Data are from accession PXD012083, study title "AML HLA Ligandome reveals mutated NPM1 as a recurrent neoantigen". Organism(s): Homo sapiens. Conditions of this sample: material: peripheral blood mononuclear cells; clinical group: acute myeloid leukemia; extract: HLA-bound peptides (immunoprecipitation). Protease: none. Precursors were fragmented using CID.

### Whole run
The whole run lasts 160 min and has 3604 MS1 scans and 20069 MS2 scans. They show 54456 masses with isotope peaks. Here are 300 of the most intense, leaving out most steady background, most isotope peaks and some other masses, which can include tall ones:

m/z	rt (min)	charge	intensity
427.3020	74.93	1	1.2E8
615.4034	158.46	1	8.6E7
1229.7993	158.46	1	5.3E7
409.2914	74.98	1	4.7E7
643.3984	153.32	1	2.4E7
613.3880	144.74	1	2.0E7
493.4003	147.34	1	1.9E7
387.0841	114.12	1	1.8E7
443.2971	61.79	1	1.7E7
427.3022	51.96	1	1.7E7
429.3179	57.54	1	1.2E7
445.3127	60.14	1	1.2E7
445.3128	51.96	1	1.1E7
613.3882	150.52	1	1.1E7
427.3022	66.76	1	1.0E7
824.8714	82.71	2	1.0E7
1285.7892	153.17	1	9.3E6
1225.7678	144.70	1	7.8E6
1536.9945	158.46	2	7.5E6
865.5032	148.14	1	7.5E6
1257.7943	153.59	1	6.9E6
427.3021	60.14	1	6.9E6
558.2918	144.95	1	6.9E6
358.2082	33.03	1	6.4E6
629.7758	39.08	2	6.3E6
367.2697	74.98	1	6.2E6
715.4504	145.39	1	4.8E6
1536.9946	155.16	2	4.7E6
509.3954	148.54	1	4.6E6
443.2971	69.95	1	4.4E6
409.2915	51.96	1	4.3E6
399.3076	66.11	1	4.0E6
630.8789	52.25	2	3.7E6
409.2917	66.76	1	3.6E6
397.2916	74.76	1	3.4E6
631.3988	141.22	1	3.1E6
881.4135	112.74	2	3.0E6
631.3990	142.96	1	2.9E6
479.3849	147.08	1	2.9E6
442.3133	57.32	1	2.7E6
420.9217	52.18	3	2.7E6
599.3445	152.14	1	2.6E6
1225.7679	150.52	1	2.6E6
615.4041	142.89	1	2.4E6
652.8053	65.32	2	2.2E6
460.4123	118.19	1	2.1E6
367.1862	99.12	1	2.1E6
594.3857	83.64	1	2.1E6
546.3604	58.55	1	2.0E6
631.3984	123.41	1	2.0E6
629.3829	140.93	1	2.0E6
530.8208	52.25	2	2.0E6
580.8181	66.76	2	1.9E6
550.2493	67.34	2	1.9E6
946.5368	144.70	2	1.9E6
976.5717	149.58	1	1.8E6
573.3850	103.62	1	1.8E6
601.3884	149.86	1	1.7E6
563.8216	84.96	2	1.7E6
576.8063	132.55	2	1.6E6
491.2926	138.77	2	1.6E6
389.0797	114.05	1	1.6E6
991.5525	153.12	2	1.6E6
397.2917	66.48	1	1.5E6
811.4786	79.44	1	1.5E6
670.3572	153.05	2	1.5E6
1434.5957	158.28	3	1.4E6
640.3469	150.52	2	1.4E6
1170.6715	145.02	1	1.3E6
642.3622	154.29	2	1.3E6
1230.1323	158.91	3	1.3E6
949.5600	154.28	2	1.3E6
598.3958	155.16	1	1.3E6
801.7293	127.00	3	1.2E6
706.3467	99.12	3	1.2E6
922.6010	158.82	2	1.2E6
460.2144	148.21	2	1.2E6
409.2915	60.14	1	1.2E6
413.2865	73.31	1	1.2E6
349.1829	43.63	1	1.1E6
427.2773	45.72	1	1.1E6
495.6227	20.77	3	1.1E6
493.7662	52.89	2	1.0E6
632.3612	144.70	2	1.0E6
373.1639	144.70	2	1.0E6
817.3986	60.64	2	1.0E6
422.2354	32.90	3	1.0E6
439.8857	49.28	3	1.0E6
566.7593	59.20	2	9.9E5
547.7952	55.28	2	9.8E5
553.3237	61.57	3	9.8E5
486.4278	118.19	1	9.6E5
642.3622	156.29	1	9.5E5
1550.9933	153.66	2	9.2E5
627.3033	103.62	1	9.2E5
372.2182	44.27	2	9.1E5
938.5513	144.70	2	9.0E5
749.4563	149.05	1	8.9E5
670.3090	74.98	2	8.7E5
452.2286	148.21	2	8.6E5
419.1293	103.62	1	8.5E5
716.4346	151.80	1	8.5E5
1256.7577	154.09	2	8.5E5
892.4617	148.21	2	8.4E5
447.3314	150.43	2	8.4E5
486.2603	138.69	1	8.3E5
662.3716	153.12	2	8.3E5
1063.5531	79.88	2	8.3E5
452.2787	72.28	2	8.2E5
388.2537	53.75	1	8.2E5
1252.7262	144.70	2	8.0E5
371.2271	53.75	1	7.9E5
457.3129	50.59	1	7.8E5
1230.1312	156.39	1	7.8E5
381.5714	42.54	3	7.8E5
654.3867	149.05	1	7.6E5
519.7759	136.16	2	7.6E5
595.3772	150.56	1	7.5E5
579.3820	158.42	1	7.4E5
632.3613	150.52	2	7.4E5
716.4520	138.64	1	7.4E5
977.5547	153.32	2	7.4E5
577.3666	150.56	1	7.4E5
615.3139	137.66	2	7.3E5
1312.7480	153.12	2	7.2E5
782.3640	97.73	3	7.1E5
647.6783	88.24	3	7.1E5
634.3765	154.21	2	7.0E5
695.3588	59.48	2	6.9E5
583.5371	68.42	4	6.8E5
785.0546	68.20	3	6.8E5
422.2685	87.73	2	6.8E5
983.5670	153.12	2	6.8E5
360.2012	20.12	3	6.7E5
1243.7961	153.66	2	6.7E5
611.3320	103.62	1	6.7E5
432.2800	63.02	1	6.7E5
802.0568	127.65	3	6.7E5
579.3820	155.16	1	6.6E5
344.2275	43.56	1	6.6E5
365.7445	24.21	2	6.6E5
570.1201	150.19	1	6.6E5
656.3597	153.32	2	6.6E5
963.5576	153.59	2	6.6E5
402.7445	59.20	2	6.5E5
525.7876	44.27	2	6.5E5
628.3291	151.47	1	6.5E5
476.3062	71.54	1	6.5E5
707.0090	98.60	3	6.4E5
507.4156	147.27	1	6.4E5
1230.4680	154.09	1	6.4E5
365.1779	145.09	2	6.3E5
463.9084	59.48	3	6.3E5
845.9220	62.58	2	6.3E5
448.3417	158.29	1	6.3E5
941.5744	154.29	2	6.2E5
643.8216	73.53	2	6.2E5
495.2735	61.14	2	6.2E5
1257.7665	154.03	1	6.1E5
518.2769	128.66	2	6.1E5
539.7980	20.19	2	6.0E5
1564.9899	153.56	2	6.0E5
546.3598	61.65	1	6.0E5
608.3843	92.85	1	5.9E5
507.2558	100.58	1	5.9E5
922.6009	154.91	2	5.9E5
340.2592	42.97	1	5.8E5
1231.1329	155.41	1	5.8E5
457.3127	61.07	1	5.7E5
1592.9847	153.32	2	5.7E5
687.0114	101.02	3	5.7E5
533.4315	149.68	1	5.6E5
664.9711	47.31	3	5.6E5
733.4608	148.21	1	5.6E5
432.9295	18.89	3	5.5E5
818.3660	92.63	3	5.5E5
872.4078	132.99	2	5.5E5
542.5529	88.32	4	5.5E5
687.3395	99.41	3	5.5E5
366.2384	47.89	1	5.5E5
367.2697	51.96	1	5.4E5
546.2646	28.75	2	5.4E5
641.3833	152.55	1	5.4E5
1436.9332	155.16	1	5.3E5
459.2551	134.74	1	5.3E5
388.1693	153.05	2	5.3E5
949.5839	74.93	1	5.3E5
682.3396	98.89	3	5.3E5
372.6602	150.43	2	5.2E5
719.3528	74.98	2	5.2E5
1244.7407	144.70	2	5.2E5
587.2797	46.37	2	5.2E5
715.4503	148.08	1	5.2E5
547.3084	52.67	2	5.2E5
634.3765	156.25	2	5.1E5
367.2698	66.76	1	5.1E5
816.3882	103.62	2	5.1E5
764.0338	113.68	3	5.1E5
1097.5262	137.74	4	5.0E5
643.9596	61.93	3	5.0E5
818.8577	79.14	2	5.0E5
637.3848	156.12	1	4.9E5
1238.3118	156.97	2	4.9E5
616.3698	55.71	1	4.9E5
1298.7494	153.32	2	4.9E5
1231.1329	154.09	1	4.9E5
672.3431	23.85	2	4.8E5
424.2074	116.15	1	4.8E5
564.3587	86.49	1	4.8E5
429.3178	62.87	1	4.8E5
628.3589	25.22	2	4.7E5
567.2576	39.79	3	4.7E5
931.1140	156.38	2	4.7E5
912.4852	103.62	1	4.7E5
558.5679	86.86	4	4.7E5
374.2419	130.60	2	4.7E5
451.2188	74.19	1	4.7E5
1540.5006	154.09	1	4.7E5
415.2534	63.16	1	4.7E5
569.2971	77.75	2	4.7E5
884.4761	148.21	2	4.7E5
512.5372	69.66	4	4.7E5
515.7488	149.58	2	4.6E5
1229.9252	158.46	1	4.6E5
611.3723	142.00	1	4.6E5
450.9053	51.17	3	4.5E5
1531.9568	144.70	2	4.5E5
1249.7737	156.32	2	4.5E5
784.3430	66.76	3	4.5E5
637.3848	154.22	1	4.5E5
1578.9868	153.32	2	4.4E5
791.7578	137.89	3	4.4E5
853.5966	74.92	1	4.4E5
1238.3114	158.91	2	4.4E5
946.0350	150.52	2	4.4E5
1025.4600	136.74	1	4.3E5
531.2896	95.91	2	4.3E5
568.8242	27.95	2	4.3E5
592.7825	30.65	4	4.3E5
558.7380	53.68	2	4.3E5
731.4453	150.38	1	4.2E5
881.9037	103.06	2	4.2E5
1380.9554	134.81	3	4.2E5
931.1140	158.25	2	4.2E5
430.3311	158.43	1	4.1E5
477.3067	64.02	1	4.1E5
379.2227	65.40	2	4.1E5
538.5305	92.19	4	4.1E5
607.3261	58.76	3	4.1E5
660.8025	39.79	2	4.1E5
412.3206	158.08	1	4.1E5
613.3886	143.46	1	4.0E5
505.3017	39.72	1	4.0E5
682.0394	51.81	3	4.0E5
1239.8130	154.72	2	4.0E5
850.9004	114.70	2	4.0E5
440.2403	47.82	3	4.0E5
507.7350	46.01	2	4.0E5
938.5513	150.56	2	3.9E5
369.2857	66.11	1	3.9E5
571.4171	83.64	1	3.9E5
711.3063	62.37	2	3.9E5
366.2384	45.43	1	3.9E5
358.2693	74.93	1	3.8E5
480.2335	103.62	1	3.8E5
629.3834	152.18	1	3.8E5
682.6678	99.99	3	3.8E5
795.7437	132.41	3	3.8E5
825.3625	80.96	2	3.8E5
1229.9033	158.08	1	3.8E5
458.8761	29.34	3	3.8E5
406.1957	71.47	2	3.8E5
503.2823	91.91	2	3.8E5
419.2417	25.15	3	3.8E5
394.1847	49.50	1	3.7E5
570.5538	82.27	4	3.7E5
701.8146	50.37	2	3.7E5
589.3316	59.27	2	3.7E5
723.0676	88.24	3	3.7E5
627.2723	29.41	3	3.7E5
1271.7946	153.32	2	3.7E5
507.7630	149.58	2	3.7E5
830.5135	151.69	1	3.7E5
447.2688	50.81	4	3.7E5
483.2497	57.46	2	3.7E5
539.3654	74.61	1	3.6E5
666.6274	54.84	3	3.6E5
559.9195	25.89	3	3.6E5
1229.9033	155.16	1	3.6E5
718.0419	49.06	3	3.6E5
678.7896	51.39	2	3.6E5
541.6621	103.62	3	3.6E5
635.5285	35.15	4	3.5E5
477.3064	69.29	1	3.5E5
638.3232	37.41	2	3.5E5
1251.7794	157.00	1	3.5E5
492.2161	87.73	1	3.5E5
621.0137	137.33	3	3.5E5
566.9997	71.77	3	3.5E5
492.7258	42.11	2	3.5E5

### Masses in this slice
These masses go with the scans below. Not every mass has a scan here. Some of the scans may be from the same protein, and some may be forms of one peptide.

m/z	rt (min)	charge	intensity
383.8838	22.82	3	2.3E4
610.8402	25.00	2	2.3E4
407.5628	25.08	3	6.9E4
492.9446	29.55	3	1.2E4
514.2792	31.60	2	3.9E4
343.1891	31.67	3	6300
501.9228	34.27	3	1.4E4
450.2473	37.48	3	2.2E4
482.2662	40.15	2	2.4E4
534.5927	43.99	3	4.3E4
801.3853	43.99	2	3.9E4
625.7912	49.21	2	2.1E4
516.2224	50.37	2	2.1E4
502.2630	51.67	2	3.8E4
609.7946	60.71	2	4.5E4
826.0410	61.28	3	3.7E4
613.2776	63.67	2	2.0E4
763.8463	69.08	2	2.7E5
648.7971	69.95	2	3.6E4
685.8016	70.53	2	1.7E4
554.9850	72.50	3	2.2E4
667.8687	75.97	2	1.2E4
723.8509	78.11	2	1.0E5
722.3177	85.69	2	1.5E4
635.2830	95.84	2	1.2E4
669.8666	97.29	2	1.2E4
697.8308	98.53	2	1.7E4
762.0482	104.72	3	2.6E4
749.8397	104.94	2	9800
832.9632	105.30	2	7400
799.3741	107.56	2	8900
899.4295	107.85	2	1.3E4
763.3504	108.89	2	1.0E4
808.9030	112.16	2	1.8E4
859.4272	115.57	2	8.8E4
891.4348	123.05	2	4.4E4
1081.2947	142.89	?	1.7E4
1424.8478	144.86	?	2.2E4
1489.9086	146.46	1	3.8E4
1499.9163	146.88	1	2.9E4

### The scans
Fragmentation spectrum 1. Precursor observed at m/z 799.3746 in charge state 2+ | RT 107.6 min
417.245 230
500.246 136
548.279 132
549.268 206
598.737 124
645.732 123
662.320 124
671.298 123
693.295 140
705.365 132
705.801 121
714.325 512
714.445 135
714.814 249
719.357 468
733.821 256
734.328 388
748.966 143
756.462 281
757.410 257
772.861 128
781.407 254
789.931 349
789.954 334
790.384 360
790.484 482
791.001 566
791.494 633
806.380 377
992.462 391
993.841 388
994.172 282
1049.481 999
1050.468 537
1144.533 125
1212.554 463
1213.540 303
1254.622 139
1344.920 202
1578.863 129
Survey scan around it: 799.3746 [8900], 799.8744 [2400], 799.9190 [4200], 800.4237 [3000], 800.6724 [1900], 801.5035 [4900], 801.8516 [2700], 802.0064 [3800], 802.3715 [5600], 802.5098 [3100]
Fragment ions: 1049.48 y9, 1050.47 b10, 714.33 y12++, 719.36 y6, 1212.55 y10, 992.46 y8, 734.33 b13++ iso1, 806.38 y7, 790.38 precursor-H2O++, 733.82 b13++, 417.25 y3, 549.27 b5, 548.28 y4, 662.32 y5, 705.80 y12-NH3++
Rank 1: VASQYGWSGNMERI
Estimated probability: 99%

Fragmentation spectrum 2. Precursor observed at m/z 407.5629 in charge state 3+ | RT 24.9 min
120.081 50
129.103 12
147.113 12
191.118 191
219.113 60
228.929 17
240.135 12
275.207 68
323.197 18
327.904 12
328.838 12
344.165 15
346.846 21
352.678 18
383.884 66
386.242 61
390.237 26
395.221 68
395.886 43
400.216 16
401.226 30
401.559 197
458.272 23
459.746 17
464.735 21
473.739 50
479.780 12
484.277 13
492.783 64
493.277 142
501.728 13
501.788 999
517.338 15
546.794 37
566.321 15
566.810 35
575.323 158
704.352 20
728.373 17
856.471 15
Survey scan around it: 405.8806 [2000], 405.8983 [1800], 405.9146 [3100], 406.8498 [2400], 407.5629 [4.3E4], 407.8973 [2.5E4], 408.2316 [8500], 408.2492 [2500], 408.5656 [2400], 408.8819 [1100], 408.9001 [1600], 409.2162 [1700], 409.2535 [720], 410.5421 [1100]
Fragment ions: 501.79 y8++, 401.56 precursor-H2O+++, 191.12 a2, 575.32 y9++, 493.28 y8-NH3++, 275.21 y2, 383.88 y9+++, 492.78 y8-H2O++, 386.24 y3-H2O, 219.11 b2, 120.08 imm F, 473.74 b8++, 566.81 y9-NH3++, 458.27 y7++, 464.74 b8-H2O++, 704.35 b6, 352.68 b6++, 400.22 b7-H2O++, 517.34 y4, 566.32 y9-H2O++, 344.17 b6-NH3++, 129.10 y1-H2O, 147.11 y1
Rank 1: AFSRQNIEKK
Estimated probability: 99%

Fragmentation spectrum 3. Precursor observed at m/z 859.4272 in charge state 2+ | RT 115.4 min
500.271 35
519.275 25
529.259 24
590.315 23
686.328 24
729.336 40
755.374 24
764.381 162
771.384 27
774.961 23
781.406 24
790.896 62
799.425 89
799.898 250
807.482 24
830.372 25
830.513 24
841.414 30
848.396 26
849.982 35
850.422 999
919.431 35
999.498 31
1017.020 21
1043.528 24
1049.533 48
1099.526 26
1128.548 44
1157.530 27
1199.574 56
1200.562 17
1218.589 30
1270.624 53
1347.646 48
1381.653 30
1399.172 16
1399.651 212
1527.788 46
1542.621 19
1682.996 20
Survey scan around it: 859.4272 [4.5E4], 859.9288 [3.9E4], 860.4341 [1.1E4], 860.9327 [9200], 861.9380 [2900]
Fragment ions: 850.42 precursor-H2O++, 799.90 b16++, 1399.65 b14, 764.38 b15++, 799.43 b8, 790.90 b16-H2O++, 1199.57 b12, 1270.62 b13, 1347.65 y13, 1128.55 b11, 500.27 b5, 919.43 y9, 999.50 b10, 1381.65 b14-H2O, 1218.59 y12, 771.38 y15-H2O++, 848.40 y8, 519.28 y5, 686.33 b7, 781.41 b8-H2O, 755.37 b15-H2O++, 590.32 y6, 1200.56 y12-H2O
Rank 1: SALVEGEIAEEAAEKAT
Estimated probability: 99%

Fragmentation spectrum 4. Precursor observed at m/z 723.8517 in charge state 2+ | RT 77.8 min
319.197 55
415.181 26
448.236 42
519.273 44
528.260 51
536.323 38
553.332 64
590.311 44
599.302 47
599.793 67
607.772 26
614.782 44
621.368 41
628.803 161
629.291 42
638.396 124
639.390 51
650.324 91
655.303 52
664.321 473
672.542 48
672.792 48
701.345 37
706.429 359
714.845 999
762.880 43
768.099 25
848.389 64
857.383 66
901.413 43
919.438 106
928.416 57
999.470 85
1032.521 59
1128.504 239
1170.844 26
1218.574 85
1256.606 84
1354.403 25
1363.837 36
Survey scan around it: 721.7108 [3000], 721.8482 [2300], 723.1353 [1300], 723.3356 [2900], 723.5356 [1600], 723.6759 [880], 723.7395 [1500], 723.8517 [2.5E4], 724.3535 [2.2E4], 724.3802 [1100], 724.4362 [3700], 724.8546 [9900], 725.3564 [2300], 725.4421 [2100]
Compared with scan 3, the neutral mass is about 271.15 Da lighter. Shared peaks include scan 3's y5, y6, y8, y9 and y12. Shifted by that mass: scan 3's b7 to 415.18 (b4 here), b11 to 857.38 (b8 here), b12 to 928.42 (b9 here), b13 to 999.47 (b10 here), b14 to 1128.50 (b11 here).
Fragment ions: 714.85 precursor-H2O++, 664.32 b13++, 1128.50 b11, 628.80 b12++, 919.44 y9, 1218.57 y12, 999.47 b10, 1256.61 b12, 857.38 b8, 848.39 y8, 1032.52 y10, 928.42 b9, 319.20 y3, 528.26 b5, 599.30 b6, 519.27 y5, 590.31 y6, 901.41 y9-H2O, 448.24 y4, 701.35 y7-H2O, 415.18 b4
Rank 1: VEGEIAEEAAEKAT
Estimated probability: 99%

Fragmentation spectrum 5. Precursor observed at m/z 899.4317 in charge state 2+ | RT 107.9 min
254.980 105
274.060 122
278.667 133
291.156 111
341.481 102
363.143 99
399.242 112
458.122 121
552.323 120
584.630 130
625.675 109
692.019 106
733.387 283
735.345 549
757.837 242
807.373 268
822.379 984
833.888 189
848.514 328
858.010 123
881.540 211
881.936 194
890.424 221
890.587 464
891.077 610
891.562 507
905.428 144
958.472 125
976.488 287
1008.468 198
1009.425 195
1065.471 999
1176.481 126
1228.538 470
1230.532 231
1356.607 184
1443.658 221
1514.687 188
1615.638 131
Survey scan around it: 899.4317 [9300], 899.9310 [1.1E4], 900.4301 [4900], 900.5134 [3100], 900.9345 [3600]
Fragment ions: 1065.47 y9, 822.38 y7, 735.35 y6, 1228.54 y10, 976.49 b9, 733.39 b7, 807.37 y14++, 757.84 y13++, 890.42 precursor-H2O++, 1008.47 y8, 833.89 b15++, 1514.69 y13, 1356.61 y11, 958.47 b9-H2O, 552.32 b6-H2O, 399.24 y3-H2O
Rank 1: ALVASQYGWSGNM[+15.9949]ERI
Estimated probability: 99%

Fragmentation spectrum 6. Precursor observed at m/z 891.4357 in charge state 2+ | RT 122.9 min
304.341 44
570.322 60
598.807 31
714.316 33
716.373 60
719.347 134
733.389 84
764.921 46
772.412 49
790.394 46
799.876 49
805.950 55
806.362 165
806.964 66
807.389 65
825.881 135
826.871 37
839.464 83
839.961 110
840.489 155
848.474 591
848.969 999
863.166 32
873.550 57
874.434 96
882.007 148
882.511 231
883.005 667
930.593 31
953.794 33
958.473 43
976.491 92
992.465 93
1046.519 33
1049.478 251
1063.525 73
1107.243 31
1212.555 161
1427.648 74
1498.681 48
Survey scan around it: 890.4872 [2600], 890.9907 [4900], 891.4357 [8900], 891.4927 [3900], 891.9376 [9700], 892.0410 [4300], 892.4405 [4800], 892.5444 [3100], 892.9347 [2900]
Against scan 5, this peptide measures about 15.99 Da lighter. The peaks in common include that scan's b7 and b9. Shifted by that mass, divided by the ion's charge: scan 5's b15++ to 825.88, y6 to 719.35, y8 to 992.47, y9 to 1049.48, y10 to 1212.56.
Fragment ions: 1049.48 y9, 1212.56 y10, 825.88 b15++, 719.35 y6, 992.47 y8, 976.49 b9, 733.39 b7, 1427.65 y12, 1063.53 b10, 716.37 b7-NH3, 570.32 b6, 772.41 b8-H2O, 1498.68 y13, 958.47 b9-H2O, 714.32 y12++
Rank 1: ALVASQYGWSGNMERI
Estimated probability: 99%

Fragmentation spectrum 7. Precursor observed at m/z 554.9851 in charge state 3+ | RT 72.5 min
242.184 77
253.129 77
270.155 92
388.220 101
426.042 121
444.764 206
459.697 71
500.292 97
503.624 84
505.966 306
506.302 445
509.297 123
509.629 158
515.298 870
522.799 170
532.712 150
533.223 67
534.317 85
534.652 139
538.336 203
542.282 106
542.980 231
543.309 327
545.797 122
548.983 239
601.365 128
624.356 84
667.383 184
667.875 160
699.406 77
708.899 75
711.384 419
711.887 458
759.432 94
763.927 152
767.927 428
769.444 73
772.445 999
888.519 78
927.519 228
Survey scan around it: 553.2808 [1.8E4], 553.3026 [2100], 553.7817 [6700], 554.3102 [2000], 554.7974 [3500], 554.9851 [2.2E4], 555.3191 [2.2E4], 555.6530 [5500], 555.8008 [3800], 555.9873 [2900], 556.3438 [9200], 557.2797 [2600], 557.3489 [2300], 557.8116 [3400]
Fragment ions: 772.45 b15++, 711.89 y14++ iso1, 767.93 y15++, 711.38 y14++, 548.98 precursor-H2O+++, 444.76 y8++, 667.38 b13++, 522.80 y10-H2O++, 667.88 y13++, 763.93 b15-NH3++, 601.37 b6, 388.22 b8++, 624.36 y12++, 888.52 y8, 242.18 b2
Rank 1: KISSGKSSPFKVSPLT
Estimated probability: 99%

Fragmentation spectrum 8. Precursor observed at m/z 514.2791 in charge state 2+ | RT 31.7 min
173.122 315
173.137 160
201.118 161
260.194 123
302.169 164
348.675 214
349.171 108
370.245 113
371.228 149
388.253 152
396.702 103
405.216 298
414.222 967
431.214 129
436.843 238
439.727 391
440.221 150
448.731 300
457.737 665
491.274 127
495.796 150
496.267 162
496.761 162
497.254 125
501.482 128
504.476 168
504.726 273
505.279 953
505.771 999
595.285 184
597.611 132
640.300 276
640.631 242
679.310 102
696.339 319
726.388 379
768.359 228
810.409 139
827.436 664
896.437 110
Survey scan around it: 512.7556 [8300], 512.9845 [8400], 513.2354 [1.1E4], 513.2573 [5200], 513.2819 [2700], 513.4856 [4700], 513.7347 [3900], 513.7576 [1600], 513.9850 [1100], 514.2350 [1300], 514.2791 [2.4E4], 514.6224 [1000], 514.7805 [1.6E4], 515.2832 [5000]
Fragment ions: 505.77 precursor-NH3++, 414.22 y7++, 505.28 precursor-H2O++, 827.44 y7, 439.73 b8-H2O++, 726.39 y6, 448.73 b8++, 405.22 y7-H2O++, 640.30 b6, 768.36 b7, 302.17 b3, 201.12 b2, 388.25 y3, 440.22 b8-NH3++, 371.23 y3-NH3, 810.41 y7-NH3, 260.19 y2, 370.25 y3-H2O, 896.44 b8
Rank 1: SLTSNHQKI
Estimated probability: 99%

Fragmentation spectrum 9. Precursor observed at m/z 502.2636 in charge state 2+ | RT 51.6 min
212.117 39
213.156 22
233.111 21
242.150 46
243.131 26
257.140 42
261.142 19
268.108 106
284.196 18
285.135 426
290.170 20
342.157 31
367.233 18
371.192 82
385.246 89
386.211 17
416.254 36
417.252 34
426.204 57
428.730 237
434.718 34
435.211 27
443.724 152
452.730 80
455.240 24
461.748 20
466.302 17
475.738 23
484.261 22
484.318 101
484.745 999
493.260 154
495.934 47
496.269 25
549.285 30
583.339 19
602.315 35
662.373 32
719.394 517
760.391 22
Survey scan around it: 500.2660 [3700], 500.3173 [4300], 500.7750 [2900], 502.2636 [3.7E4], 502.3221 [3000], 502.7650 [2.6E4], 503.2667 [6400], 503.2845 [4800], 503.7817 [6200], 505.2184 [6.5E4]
Fragment ions: 719.39 y7, 285.14 b2, 428.73 y8++, 493.26 precursor-H2O++, 443.72 b8++, 257.14 a2, 434.72 b8-H2O++, 662.37 y6, 342.16 b3, 549.29 y5, 435.21 b8-NH3++, 455.24 b4, 233.11 y2, 583.34 b5, 386.21 b7++
Rank 1: FHGLKSTDV
Estimated probability: 99%

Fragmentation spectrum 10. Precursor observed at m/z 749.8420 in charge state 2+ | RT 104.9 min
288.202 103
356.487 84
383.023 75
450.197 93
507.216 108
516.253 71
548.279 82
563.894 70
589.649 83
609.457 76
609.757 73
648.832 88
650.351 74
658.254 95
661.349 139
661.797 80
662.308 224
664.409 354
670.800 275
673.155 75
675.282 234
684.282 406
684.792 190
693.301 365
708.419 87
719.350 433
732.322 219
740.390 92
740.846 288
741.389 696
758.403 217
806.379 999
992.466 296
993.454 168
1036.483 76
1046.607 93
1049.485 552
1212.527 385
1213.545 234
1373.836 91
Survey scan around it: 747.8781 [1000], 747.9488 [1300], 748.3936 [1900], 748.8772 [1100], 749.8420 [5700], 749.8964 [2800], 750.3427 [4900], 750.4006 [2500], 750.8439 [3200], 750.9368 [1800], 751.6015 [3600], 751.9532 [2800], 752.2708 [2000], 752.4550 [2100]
Compared with scan 1, this peptide measures about 99.07 Da lighter. Shared peaks include that scan's y4, y6, y7, y8, y9 and y10. Shifted by that mass, divided by the ion's charge: scan 1's b5 to 450.20 (b4 here), b13++ to 684.28 (b12++ here).
Fragment ions: 806.38 y7, 1049.49 y9, 719.35 y6, 684.28 b12++, 1212.53 y10, 693.30 b6, 992.47 y8, 740.85 precursor-H2O++, 670.80 y11++, 675.28 b6-H2O, 507.22 b5, 288.20 y2, 450.20 b4, 548.28 y4, 661.80 y11-H2O++
Rank 1: ASQYGWSGNMERI
Estimated probability: 99%

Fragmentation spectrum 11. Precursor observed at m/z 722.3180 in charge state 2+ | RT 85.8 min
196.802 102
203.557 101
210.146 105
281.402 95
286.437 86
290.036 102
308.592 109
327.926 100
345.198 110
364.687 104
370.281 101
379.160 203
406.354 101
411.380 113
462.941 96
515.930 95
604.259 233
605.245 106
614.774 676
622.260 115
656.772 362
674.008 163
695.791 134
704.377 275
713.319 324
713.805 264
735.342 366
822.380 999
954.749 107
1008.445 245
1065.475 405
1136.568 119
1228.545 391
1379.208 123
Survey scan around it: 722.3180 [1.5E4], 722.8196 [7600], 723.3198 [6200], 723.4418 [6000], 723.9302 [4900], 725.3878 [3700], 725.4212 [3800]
Relative to scan 5, the neutral mass is about 354.23 Da lighter. The peaks in common include that scan's y6, y7, y8, y9 and y10. Shifted by that mass, divided by the ion's charge: scan 5's b7 to 379.16 (b3 here), b9 to 622.26 (b5 here), b15++ to 656.77 (b11++ here).
Fragment ions: 822.38 y7, 614.77 y10++, 1065.48 y9, 1228.55 y10, 735.34 y6, 656.77 b11++, 713.32 precursor-H2O++, 713.81 precursor-NH3++, 1008.45 y8, 379.16 b3, 622.26 b5
Rank 1: SQYGWSGNM[+15.9949]ERI
Estimated probability: 99%

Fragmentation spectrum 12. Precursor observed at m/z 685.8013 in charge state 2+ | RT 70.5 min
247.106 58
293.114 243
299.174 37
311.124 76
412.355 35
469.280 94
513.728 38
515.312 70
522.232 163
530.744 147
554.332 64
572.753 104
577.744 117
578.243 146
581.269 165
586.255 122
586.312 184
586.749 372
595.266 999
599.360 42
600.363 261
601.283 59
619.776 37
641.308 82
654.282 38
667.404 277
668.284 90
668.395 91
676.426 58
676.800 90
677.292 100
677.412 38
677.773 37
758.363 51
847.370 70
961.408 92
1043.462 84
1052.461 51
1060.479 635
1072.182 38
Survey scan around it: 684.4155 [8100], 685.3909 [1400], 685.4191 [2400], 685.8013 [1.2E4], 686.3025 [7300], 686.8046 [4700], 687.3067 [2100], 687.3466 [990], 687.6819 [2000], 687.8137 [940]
Fragment ions: 595.27 b11++, 1060.48 b10, 586.75 b11-NH3++, 293.11 y2-H2O, 522.23 b10-NH3++, 530.74 b10++, 586.26 b11-H2O++, 677.29 precursor-NH3++, 961.41 b9, 676.80 precursor-H2O++, 1043.46 b10-NH3, 311.12 y2, 847.37 b8, 1052.46 y8, 619.78 y10-H2O++
Rank 1: GGGFNERENVEY
Estimated probability: 90%

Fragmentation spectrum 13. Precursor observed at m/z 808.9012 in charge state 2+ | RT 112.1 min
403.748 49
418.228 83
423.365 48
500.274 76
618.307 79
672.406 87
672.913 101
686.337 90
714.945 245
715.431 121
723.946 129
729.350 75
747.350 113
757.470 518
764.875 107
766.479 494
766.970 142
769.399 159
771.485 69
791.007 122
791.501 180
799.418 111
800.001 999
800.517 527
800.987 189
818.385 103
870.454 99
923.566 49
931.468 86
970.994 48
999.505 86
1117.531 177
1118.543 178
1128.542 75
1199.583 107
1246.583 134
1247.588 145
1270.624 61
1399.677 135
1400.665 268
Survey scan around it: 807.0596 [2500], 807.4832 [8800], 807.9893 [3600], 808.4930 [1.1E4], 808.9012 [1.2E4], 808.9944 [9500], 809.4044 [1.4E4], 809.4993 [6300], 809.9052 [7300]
Against scan 3, the neutral mass is about 101.05 Da lighter. Recurring here: that scan's b5, b7, b8, b10, b11, b12, b13 and b14. Moved by the same mass: scan 3's y5 to 418.23 (y4 here), y8 to 747.35 (y7 here), y9 to 818.39 (y8 here), y12 to 1117.53 (y11 here), y13 to 1246.58 (y12 here).
Fragment ions: 1118.54 y11 iso1, 1117.53 y11, 1247.59 y12 iso1, 1399.68 b14, 1246.58 y12, 747.35 y7, 799.42 b8, 1199.58 b12, 818.39 y8, 870.45 b9, 686.34 b7, 999.51 b10, 931.47 y9, 418.23 y4, 618.31 y6, 500.27 b5, 729.35 y7-H2O, 1128.54 b11, 1270.62 b13
Rank 1: SALVEGEIAEEAAEKA
Estimated probability: 99%

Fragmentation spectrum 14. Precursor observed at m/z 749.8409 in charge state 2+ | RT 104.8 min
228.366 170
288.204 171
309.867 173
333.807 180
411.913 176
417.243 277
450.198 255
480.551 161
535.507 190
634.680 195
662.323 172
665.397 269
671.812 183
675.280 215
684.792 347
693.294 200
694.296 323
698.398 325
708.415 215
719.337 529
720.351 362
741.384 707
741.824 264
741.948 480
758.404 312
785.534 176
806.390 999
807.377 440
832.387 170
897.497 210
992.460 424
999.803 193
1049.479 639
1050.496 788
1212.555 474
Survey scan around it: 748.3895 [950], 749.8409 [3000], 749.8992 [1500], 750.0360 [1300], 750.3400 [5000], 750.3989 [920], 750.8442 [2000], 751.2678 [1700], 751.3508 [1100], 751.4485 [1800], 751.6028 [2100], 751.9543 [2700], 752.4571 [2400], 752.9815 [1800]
Same precursor as scan 10 and at about the same time. The peaks in common include that scan's b4, b6, y2, y6, y7, y8 and y9.
Fragment ions: 806.39 y7, 1049.48 y9, 719.34 y6, 1212.56 y10, 992.46 y8, 417.24 y3, 450.20 b4, 675.28 b6-H2O, 693.29 b6, 662.32 y5, 288.20 y2
Rank 1: ASQYGWSGNMERI
Estimated probability: 99%

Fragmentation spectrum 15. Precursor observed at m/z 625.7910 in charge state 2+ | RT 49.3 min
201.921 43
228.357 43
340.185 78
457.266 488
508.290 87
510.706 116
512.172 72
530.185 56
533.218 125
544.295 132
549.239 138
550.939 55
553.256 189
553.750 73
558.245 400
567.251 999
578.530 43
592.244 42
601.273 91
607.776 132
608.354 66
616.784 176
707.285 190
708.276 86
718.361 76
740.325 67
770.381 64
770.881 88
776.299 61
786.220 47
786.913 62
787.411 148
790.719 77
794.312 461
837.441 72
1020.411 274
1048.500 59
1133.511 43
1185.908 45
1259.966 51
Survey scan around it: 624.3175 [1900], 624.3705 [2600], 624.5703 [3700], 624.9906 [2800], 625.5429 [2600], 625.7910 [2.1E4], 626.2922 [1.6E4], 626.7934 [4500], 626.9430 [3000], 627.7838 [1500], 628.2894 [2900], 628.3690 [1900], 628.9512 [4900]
Fragment ions: 567.25 b11++, 457.27 y4, 794.31 b8, 558.25 b11-H2O++, 1020.41 b10, 707.29 b7, 616.78 precursor-H2O++, 544.30 y5, 533.22 b5, 510.71 b10++, 340.19 internal PEL, 718.36 y7, 776.30 b8-H2O, 1048.50 y10, 1133.51 b11
Rank 1: SDDSKSSSPELV
Estimated probability: 99%

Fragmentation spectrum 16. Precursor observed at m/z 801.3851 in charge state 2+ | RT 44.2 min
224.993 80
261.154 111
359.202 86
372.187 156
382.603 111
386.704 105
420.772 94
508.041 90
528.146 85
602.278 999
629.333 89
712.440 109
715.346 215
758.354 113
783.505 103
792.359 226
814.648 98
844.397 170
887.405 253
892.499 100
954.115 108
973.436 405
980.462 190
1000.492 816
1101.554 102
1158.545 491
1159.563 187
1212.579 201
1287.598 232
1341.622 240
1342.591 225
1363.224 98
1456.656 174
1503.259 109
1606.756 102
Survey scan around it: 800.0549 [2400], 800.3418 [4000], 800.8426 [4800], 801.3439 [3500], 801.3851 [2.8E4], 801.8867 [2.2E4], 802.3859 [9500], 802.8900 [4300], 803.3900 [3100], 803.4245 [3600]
Fragment ions: 602.28 y5, 1000.49 b10, 1158.55 y10, 973.44 y8, 887.41 b9, 1341.62 b13, 1287.60 y11, 715.35 y6, 1212.58 b12, 844.40 y7, 372.19 y3-H2O, 758.35 b8, 261.15 y2, 1101.55 y9, 629.33 b7
Rank 1: SGAVEGKEELPDENK
Estimated probability: 99%

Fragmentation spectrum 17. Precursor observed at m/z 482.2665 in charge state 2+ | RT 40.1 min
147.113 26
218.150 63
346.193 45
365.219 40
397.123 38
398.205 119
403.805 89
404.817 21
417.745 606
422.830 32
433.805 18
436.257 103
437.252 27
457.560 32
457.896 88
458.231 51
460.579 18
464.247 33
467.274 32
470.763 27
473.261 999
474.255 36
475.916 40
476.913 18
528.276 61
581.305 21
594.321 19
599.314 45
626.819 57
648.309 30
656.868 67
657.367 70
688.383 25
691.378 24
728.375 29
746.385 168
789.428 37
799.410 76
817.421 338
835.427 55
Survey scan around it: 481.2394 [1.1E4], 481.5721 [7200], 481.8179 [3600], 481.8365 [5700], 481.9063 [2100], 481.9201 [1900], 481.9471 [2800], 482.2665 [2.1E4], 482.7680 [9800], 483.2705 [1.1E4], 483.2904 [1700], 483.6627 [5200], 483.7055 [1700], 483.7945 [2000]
Fragment ions: 473.26 precursor-H2O++, 417.75 y7++, 817.42 b7, 746.39 b6, 436.26 y4, 799.41 b7-H2O, 218.15 y2, 528.28 b4, 599.31 b5, 365.22 y3, 789.43 a7, 728.38 b6-H2O, 147.11 y1, 581.31 b5-H2O
Rank 1: ELREAFAK
Estimated probability: 95%

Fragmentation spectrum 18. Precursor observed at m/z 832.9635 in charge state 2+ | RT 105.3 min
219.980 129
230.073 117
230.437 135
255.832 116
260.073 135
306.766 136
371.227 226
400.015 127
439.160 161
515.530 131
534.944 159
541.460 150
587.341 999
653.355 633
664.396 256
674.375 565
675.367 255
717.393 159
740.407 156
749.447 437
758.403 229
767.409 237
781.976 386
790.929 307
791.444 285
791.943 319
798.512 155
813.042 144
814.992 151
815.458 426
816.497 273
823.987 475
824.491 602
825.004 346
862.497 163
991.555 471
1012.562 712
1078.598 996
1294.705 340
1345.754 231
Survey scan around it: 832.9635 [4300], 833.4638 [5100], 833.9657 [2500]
Fragment ions: 587.34 y6, 1078.60 b10, 1012.56 y10, 653.36 b6, 674.38 y7, 991.56 b9, 1294.71 y13, 767.41 b15++, 1345.75 b13, 758.40 b15-H2O++, 371.23 b3
Rank 1: KLEPGQPQLSPGISTI
Estimated probability: 90%

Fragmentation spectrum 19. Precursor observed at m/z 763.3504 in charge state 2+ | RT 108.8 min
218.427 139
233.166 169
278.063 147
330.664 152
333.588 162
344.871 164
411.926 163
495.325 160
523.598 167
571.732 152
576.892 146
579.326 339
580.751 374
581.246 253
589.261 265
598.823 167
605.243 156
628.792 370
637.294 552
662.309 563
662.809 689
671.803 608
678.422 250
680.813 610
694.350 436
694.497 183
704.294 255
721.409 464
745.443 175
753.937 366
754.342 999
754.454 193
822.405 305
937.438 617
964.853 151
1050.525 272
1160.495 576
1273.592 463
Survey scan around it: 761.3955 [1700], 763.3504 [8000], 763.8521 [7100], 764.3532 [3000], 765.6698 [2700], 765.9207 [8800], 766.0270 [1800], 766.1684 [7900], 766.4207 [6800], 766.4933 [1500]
Fragment ions: 754.34 precursor-H2O++, 662.81 y12++ iso1, 937.44 y8, 680.81 b13++, 671.80 b13-H2O++, 1160.50 b11, 662.31 y12++, 637.29 b12++, 1273.59 b12, 694.35 y6, 580.75 b11++, 628.79 b12-NH3++, 579.33 y5, 822.41 y7, 1050.53 y9, 589.26 b6, 704.29 b7
Rank 1: MATGDLDQDGRISF
Estimated probability: 99%

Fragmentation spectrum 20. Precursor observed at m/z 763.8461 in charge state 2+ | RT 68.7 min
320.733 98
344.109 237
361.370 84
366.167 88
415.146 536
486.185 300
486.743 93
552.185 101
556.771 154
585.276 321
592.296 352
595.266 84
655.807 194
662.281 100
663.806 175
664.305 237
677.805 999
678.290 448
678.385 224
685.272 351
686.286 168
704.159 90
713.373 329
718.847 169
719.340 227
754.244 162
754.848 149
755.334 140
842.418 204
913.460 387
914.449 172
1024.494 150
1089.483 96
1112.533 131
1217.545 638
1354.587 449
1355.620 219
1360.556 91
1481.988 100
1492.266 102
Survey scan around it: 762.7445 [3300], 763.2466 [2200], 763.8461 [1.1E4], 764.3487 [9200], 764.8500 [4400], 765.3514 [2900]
Fragment ions: 677.81 b12++, 1217.55 b11, 415.15 b4, 1354.59 b12, 913.46 y8, 592.30 y11++, 685.27 b7, 713.37 y6, 585.28 y5, 486.19 b5, 344.11 b3, 842.42 y7, 556.77 y10++, 1024.49 y9-NH3, 754.85 precursor-H2O++, 755.33 precursor-NH3++, 1112.53 y10, 1089.48 b10
Rank 1: [+42.0106]-GEDAAQAEKFQHPG
Estimated probability: 99%

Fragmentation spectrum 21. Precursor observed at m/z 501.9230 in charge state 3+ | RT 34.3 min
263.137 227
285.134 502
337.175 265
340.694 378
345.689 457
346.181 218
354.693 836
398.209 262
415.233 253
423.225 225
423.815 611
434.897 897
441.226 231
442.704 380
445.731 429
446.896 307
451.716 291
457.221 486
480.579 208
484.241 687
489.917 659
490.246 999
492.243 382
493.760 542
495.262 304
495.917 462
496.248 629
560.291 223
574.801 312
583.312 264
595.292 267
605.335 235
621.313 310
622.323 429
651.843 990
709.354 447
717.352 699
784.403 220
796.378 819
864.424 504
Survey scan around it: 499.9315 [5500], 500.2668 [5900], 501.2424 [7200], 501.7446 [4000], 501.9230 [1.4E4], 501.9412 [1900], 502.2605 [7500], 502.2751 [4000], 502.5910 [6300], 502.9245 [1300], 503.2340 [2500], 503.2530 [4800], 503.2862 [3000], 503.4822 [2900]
Fragment ions: 651.84 y12++, 434.90 y12+++, 354.69 b6++, 796.38 y8, 496.25 precursor-NH3+++, 864.42 b8-H2O, 495.92 precursor-H2O+++, 345.69 b6-H2O++, 709.35 y7, 622.32 y6, 574.80 y11-NH3++, 621.31 b12++, 595.29 b5, 583.31 y11++, 398.21 b7++, 263.14 y2, 346.18 b6-NH3++
Rank 1: SNHQKISSGKSSPF
Estimated probability: 99%

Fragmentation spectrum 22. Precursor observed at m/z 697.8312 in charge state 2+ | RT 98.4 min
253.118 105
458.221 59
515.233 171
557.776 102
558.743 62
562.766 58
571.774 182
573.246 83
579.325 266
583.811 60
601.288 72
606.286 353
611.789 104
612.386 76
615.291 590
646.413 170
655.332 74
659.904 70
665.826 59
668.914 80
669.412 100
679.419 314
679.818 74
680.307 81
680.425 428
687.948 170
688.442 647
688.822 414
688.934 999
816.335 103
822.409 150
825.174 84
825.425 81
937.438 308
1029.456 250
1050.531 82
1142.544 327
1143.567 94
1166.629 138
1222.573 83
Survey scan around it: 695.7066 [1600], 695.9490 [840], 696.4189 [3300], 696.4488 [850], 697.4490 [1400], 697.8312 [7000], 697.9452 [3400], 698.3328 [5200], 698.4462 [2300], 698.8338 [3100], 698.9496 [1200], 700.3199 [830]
Compared with scan 19, this peptide measures about 131.04 Da lighter. Shared peaks include that scan's y5, y7, y8 and y9. Shifted by that mass, divided by the ion's charge: scan 19's b6 to 458.22 (b5 here), b7 to 573.25 (b6 here), b11 to 1029.46 (b10 here), b11++ to 515.23 (b10++ here), b12 to 1142.54 (b11 here).
Fragment ions: 615.29 b12++, 688.82 precursor-H2O++, 606.29 b12-H2O++, 1142.54 b11, 937.44 y8, 579.33 y5, 1029.46 b10, 571.77 b11++, 515.23 b10++, 822.41 y7, 253.12 y2, 611.79 y11++, 816.34 b8, 1222.57 y11, 573.25 b6, 1050.53 y9, 458.22 b5, 562.77 b11-H2O++
Rank 1: ATGDLDQDGRISF
Estimated probability: 99%

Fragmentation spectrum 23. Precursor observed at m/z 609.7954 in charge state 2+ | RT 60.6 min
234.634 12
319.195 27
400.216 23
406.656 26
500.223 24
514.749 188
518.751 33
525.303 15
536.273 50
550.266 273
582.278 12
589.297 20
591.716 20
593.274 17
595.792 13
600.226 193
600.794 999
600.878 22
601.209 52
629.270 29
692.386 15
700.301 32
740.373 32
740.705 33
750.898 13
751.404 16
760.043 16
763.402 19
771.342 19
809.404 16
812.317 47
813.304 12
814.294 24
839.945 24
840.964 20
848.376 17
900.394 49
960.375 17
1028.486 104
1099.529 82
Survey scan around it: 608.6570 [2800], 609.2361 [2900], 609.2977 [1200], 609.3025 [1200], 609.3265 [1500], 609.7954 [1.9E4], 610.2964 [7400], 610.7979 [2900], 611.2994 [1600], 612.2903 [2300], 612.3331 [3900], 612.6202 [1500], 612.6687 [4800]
Against scan 4, this peptide measures about 228.11 Da lighter. The peaks in common include scan 4's y3. Shifted by that mass, divided by the ion's charge: that scan's b8 to 629.27 (b6 here), b10 to 771.34 (b8 here), b11 to 900.39 (b9 here), b12 to 1028.49 (b10 here), b12++ to 514.75 (b10++ here).
Fragment ions: 600.79 precursor-H2O++, 550.27 b11++, 514.75 b10++, 1028.49 b10, 1099.53 b11, 900.39 b9, 629.27 b6, 319.20 y3, 400.22 internal AAEK, 771.34 b8
Rank 1: GEIAEEAAEKAT
Estimated probability: 90%

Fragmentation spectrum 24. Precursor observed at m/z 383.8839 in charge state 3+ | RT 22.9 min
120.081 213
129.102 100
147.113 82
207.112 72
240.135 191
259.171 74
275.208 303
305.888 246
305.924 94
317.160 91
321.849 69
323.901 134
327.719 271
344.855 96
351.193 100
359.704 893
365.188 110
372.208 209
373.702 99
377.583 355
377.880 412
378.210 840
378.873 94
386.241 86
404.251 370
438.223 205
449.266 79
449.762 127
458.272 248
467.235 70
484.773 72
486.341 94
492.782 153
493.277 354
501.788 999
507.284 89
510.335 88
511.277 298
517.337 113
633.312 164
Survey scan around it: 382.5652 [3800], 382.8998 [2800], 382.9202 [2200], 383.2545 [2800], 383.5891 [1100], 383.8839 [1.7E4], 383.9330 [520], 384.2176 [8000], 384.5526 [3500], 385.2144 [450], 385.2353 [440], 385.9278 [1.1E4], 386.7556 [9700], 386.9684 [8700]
Compared with scan 2, the neutral mass is about 71.04 Da lighter. The peaks in common include scan 2's y1, y2, y4, y7++ and y8++. Moved by the same mass, divided by the ion's charge: that scan's b6 to 633.31 (b5 here), b6++ to 317.16 (b5++ here), b8++ to 438.22 (b7++ here).
Fragment ions: 501.79 y8++, 378.21 precursor-NH3+++, 377.88 precursor-H2O+++, 404.25 y3, 493.28 y8-NH3++, 275.21 y2, 458.27 y7++, 120.08 imm F, 438.22 b7++, 633.31 b5, 492.78 y8-H2O++, 449.76 y7-NH3++, 517.34 y4, 365.19 b6-NH3++, 129.10 y1-H2O, 373.70 b6++, 317.16 b5++, 386.24 y3-H2O, 147.11 y1, 449.27 y7-H2O++, 259.17 y4++, 207.11 a2
Rank 1: FSRQNIEKK
Estimated probability: 99%

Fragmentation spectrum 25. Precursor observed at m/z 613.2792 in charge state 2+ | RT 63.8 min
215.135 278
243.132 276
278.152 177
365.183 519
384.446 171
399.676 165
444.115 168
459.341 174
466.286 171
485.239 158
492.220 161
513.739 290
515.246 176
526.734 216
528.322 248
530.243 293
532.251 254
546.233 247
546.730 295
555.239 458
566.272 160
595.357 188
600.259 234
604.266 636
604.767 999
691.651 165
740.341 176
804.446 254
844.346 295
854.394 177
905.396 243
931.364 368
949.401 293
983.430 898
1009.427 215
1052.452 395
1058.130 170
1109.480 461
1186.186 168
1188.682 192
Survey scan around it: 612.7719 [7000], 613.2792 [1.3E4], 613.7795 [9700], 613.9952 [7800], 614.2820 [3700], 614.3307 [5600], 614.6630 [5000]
Fragment ions: 604.77 precursor-NH3++, 983.43 y8, 604.27 precursor-H2O++, 365.18 y3, 931.36 b8-NH3, 844.35 b7-NH3, 530.24 b9-NH3++, 215.14 a2, 243.13 b2, 600.26 b5, 854.39 y7, 278.15 y2, 740.34 y6, 492.22 y8++
Rank 1: IEENNNFSKM
Estimated probability: 70%
Other contenders: LEENNNFSKM (prob. 30%)
I/L variants: identical fragment masses.

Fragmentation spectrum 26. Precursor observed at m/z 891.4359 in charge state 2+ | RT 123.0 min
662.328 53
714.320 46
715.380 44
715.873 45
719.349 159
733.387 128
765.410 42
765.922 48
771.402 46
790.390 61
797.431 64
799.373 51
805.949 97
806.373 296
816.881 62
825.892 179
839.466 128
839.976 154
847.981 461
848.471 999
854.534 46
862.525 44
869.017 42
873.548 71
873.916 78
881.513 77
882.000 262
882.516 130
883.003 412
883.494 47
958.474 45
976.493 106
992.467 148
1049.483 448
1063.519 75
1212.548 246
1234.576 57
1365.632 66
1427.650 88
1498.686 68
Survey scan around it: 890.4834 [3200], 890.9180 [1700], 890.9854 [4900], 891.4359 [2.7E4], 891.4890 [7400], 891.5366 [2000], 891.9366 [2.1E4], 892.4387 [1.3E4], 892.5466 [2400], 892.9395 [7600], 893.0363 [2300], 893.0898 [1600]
The same precursor as scan 6 and at about the same time. Shared peaks include scan 6's b15++, y6, y8, y9, y10, y12, y12++ and y13.
Fragment ions: 1049.48 y9, 806.37 y7, 1212.55 y10, 825.89 b15++, 719.35 y6, 992.47 y8, 733.39 b7, 976.49 b9, 1427.65 y12, 1063.52 b10, 1498.69 y13, 1365.63 b13, 816.88 b15-H2O++, 1234.58 b12, 662.33 y5, 799.37 y14++, 714.32 y12++, 958.47 b9-H2O, 715.38 b7-H2O
Rank 1: ALVASQYGWSGNMERI
Estimated probability: 99%

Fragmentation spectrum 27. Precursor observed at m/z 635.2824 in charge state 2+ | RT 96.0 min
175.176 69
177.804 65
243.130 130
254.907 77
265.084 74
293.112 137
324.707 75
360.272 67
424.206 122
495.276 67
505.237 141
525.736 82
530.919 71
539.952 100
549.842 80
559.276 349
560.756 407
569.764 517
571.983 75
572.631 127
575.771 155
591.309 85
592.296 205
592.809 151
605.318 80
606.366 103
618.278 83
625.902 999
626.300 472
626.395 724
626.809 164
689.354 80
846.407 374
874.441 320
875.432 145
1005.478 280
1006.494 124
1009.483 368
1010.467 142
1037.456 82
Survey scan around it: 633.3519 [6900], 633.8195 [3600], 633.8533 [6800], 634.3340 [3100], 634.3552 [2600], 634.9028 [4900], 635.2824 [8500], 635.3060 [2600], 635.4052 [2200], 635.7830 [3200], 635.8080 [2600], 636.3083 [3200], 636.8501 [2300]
Fragment ions: no assignments
Rank 1: no confident match

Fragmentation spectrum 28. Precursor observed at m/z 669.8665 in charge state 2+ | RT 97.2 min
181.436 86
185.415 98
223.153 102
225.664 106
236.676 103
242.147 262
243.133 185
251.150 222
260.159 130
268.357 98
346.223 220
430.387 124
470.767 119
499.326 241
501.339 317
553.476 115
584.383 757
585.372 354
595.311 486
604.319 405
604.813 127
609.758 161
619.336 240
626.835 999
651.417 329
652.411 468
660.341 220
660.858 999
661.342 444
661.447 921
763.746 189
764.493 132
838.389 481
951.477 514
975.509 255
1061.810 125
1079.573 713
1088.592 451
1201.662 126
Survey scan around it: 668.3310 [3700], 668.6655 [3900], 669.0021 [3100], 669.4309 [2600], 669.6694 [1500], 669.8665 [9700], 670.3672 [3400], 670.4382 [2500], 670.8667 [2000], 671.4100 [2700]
Fragment ions: 660.86 precursor-H2O++, 1079.57 b9, 951.48 b8, 595.31 b10-H2O++, 838.39 b7, 1088.59 y9, 604.32 b10++, 501.34 y4, 242.15 y2-H2O, 975.51 y8, 251.15 b2, 346.22 b3-H2O, 243.13 y2-NH3, 260.16 y2, 1201.66 y10, 223.15 a2
Rank 1: HLITEEDLKQI
Estimated probability: 99%

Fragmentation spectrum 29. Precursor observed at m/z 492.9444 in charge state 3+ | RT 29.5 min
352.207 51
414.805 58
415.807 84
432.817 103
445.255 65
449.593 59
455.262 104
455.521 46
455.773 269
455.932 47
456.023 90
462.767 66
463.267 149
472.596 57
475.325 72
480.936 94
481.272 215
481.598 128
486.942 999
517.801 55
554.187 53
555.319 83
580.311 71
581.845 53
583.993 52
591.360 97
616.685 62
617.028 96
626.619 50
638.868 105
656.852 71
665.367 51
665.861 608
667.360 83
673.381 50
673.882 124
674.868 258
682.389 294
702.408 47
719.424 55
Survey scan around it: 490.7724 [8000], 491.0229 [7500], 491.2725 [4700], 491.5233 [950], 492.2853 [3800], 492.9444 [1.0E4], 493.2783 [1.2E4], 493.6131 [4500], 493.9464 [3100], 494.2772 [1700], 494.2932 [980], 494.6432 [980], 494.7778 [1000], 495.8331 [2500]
Fragment ions: 486.94 precursor-H2O+++, 665.86 b12++, 682.39 y12++, 463.27 y4, 673.88 y12-NH3++, 638.87 y11++, 455.26 y12+++, 591.36 y5, 656.85 b12-H2O++, 445.26 y4-H2O, 719.42 y6, 517.80 y9++, 581.85 y10++, 673.38 y12-H2O++, 702.41 y6-NH3
Rank 1: [+42.0106]-ASNKTTLQKMGKK
Estimated probability: 99%

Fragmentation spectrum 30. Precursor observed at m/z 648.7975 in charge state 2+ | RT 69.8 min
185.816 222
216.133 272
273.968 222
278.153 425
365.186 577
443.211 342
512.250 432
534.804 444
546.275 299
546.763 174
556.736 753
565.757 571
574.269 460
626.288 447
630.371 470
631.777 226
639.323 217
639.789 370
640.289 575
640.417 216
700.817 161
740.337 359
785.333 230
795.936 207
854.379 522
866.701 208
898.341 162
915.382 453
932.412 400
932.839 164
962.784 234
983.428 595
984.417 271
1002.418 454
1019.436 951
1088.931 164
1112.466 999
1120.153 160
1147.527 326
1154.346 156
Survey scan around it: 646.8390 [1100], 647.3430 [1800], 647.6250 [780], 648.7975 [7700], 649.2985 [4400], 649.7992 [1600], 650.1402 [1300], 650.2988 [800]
Fragment ions: 1112.47 y9, 1019.44 b9, 556.74 y9++, 983.43 y8, 365.19 y3, 640.29 precursor-NH3++, 565.76 b10-NH3++, 854.38 y7, 574.27 b10++, 1002.42 b9-NH3, 915.38 b8-NH3, 626.29 y5, 512.25 y4, 278.15 y2, 932.41 b8, 639.79 precursor-H2O++, 740.34 y6, 443.21 b4, 1147.53 b10, 216.13 internal SK, 785.33 b7
Rank 1: AIEENNNFSKM
Estimated probability: 70%
Other contenders: ALEENNNFSKM (prob. 30%)
I/L variants: identical fragment masses.

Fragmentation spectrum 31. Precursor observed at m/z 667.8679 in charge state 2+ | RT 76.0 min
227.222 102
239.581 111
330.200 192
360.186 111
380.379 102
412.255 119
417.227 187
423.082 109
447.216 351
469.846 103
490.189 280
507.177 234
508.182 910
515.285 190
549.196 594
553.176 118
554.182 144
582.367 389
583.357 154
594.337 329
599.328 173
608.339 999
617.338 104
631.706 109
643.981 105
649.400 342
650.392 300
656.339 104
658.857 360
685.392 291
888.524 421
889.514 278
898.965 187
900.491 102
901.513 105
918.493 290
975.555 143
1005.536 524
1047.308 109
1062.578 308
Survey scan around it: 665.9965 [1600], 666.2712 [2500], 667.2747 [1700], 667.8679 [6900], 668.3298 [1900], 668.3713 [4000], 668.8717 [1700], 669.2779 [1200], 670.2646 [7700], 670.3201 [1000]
Fragment ions: 608.34 b12++, 1005.54 b10, 888.52 y8, 658.86 precursor-H2O++, 447.22 b5, 1062.58 y10, 918.49 b9, 330.20 y3, 417.23 y4, 599.33 b12-H2O++, 975.56 y9, 412.26 internal KVSP, 360.19 b4, 900.49 b9-H2O
Rank 1: SGKSSPFKVSPLT
Estimated probability: 99%

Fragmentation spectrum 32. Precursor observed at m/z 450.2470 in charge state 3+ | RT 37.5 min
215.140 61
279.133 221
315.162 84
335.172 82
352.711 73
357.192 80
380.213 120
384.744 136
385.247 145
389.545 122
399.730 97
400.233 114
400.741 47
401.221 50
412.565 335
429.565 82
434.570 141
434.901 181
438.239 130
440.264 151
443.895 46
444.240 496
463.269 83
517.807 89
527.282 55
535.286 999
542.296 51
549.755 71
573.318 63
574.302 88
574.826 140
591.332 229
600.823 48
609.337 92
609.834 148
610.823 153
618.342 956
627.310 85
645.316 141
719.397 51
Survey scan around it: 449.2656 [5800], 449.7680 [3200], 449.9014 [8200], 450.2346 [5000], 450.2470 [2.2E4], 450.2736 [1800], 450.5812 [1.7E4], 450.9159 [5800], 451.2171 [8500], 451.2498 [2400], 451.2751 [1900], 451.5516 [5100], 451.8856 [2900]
Compared with scan 29, the neutral mass is about 128.09 Da lighter. Moved by the same mass, divided by the ion's charge: scan 29's y4 to 335.17 (y3 here), y5 to 463.27 (y4 here), y6 to 591.33 (y5 here), y10++ to 517.81 (y9++ here), y11++ to 574.83 (y10++ here).
Fragment ions: 618.34 y11++, 444.24 precursor-H2O+++, 412.57 y11+++, 591.33 y5, 609.83 y11-NH3++, 645.32 b6, 574.83 y10++, 609.34 y11-H2O++, 517.81 y9++, 574.30 y5-NH3, 627.31 b6-H2O, 463.27 y4, 335.17 y3, 352.71 y6++, 215.14 internal TL
Rank 1: [+42.0106]-ASNKTTLQKMGK
Estimated probability: 99%

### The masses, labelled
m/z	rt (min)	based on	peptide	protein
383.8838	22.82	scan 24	FSRQNIEKK	CAVIN2
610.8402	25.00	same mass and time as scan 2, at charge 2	AFSRQNIEKK	CAVIN2
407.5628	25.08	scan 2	AFSRQNIEKK	CAVIN2
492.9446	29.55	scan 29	[+42.0106]-ASNKTTLQKMGKK	CBX3
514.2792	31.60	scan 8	SLTSNHQKI	CAVIN2
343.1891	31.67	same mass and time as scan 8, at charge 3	SLTSNHQKI	CAVIN2
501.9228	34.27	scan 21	SNHQKISSGKSSPF	CAVIN2
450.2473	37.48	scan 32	[+42.0106]-ASNKTTLQKMGK	CBX3
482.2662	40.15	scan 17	ELREAFAK	LCP1
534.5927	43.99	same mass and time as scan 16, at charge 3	SGAVEGKEELPDENK	CAVIN2
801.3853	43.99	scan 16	SGAVEGKEELPDENK	CAVIN2
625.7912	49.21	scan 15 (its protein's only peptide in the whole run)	SDDSKSSSPELV	ARHGAP1 (rests on one peptide)
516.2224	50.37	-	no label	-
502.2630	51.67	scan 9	FHGLKSTDV	LCP1
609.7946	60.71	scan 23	GEIAEEAAEKAT	CAVIN2
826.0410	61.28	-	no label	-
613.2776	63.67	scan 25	IEENNNFSKM (I or L uncertain)	STMN1 (or a close relative)
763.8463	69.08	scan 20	[+42.0106]-GEDAAQAEKFQHPG	CAVIN2
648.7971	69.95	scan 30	AIEENNNFSKM (I or L uncertain)	STMN1 (or a close relative)
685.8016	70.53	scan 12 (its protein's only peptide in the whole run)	GGGFNERENVEY	ZRANB2 (rests on one peptide)
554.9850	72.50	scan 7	KISSGKSSPFKVSPLT	CAVIN2
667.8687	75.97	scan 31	SGKSSPFKVSPLT	CAVIN2
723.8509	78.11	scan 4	VEGEIAEEAAEKAT	CAVIN2
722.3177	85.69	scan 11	SQYGWSGNM[+15.9949]ERI	HSP90B1 (or a close relative)
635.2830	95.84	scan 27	no label	-
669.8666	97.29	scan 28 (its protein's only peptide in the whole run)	HLITEEDLKQI	UFL1 (rests on one peptide)
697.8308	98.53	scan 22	ATGDLDQDGRISF	LCP1
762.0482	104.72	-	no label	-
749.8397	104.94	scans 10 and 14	ASQYGWSGNMERI	HSP90B1 (or a close relative)
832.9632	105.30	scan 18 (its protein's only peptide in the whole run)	KLEPGQPQLSPGISTI	LTBP1 (rests on one peptide)
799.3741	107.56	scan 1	VASQYGWSGNMERI	HSP90B1 (or a close relative)
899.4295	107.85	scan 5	ALVASQYGWSGNM[+15.9949]ERI	HSP90B1 (or a close relative)
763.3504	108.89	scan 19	MATGDLDQDGRISF	LCP1
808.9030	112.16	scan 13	SALVEGEIAEEAAEKA	CAVIN2
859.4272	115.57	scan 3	SALVEGEIAEEAAEKAT	CAVIN2
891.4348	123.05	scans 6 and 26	ALVASQYGWSGNMERI	HSP90B1 (or a close relative)
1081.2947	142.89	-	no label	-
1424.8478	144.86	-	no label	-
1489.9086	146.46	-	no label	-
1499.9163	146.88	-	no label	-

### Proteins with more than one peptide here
- Scans 1, 5, 6, 10, 11, 14 and 26: 4 peptides of Endoplasmin (HSP90B1, P14625). These scans cover residues 646-661 of its 803 residues. Each could also come from a close relative.
- Scans 2, 3, 4, 7, 8, 13, 16, 20, 21, 23, 24 and 31: 12 peptides of Caveolae-associated protein 2 (CAVIN2, O95810). These scans cover residues 2-15, 177-191, 245-254, 274-296 and 344-360 of its 425 residues.
- Scans 9, 17, 19 and 22: 4 peptides of Plastin-2 (LCP1, P13796). These scans cover residues 13-20, 58-71 and 78-86 of its 627 residues.
- Scans 25 and 30: 2 peptides of Stathmin (STMN1, P16949). These scans cover residues 86-96 of its 149 residues. Each could also come from a close relative.
- Scans 29 and 32: 2 peptides of Chromobox protein homolog 3 (CBX3, Q13185). These scans cover residues 2-14 of its 183 residues.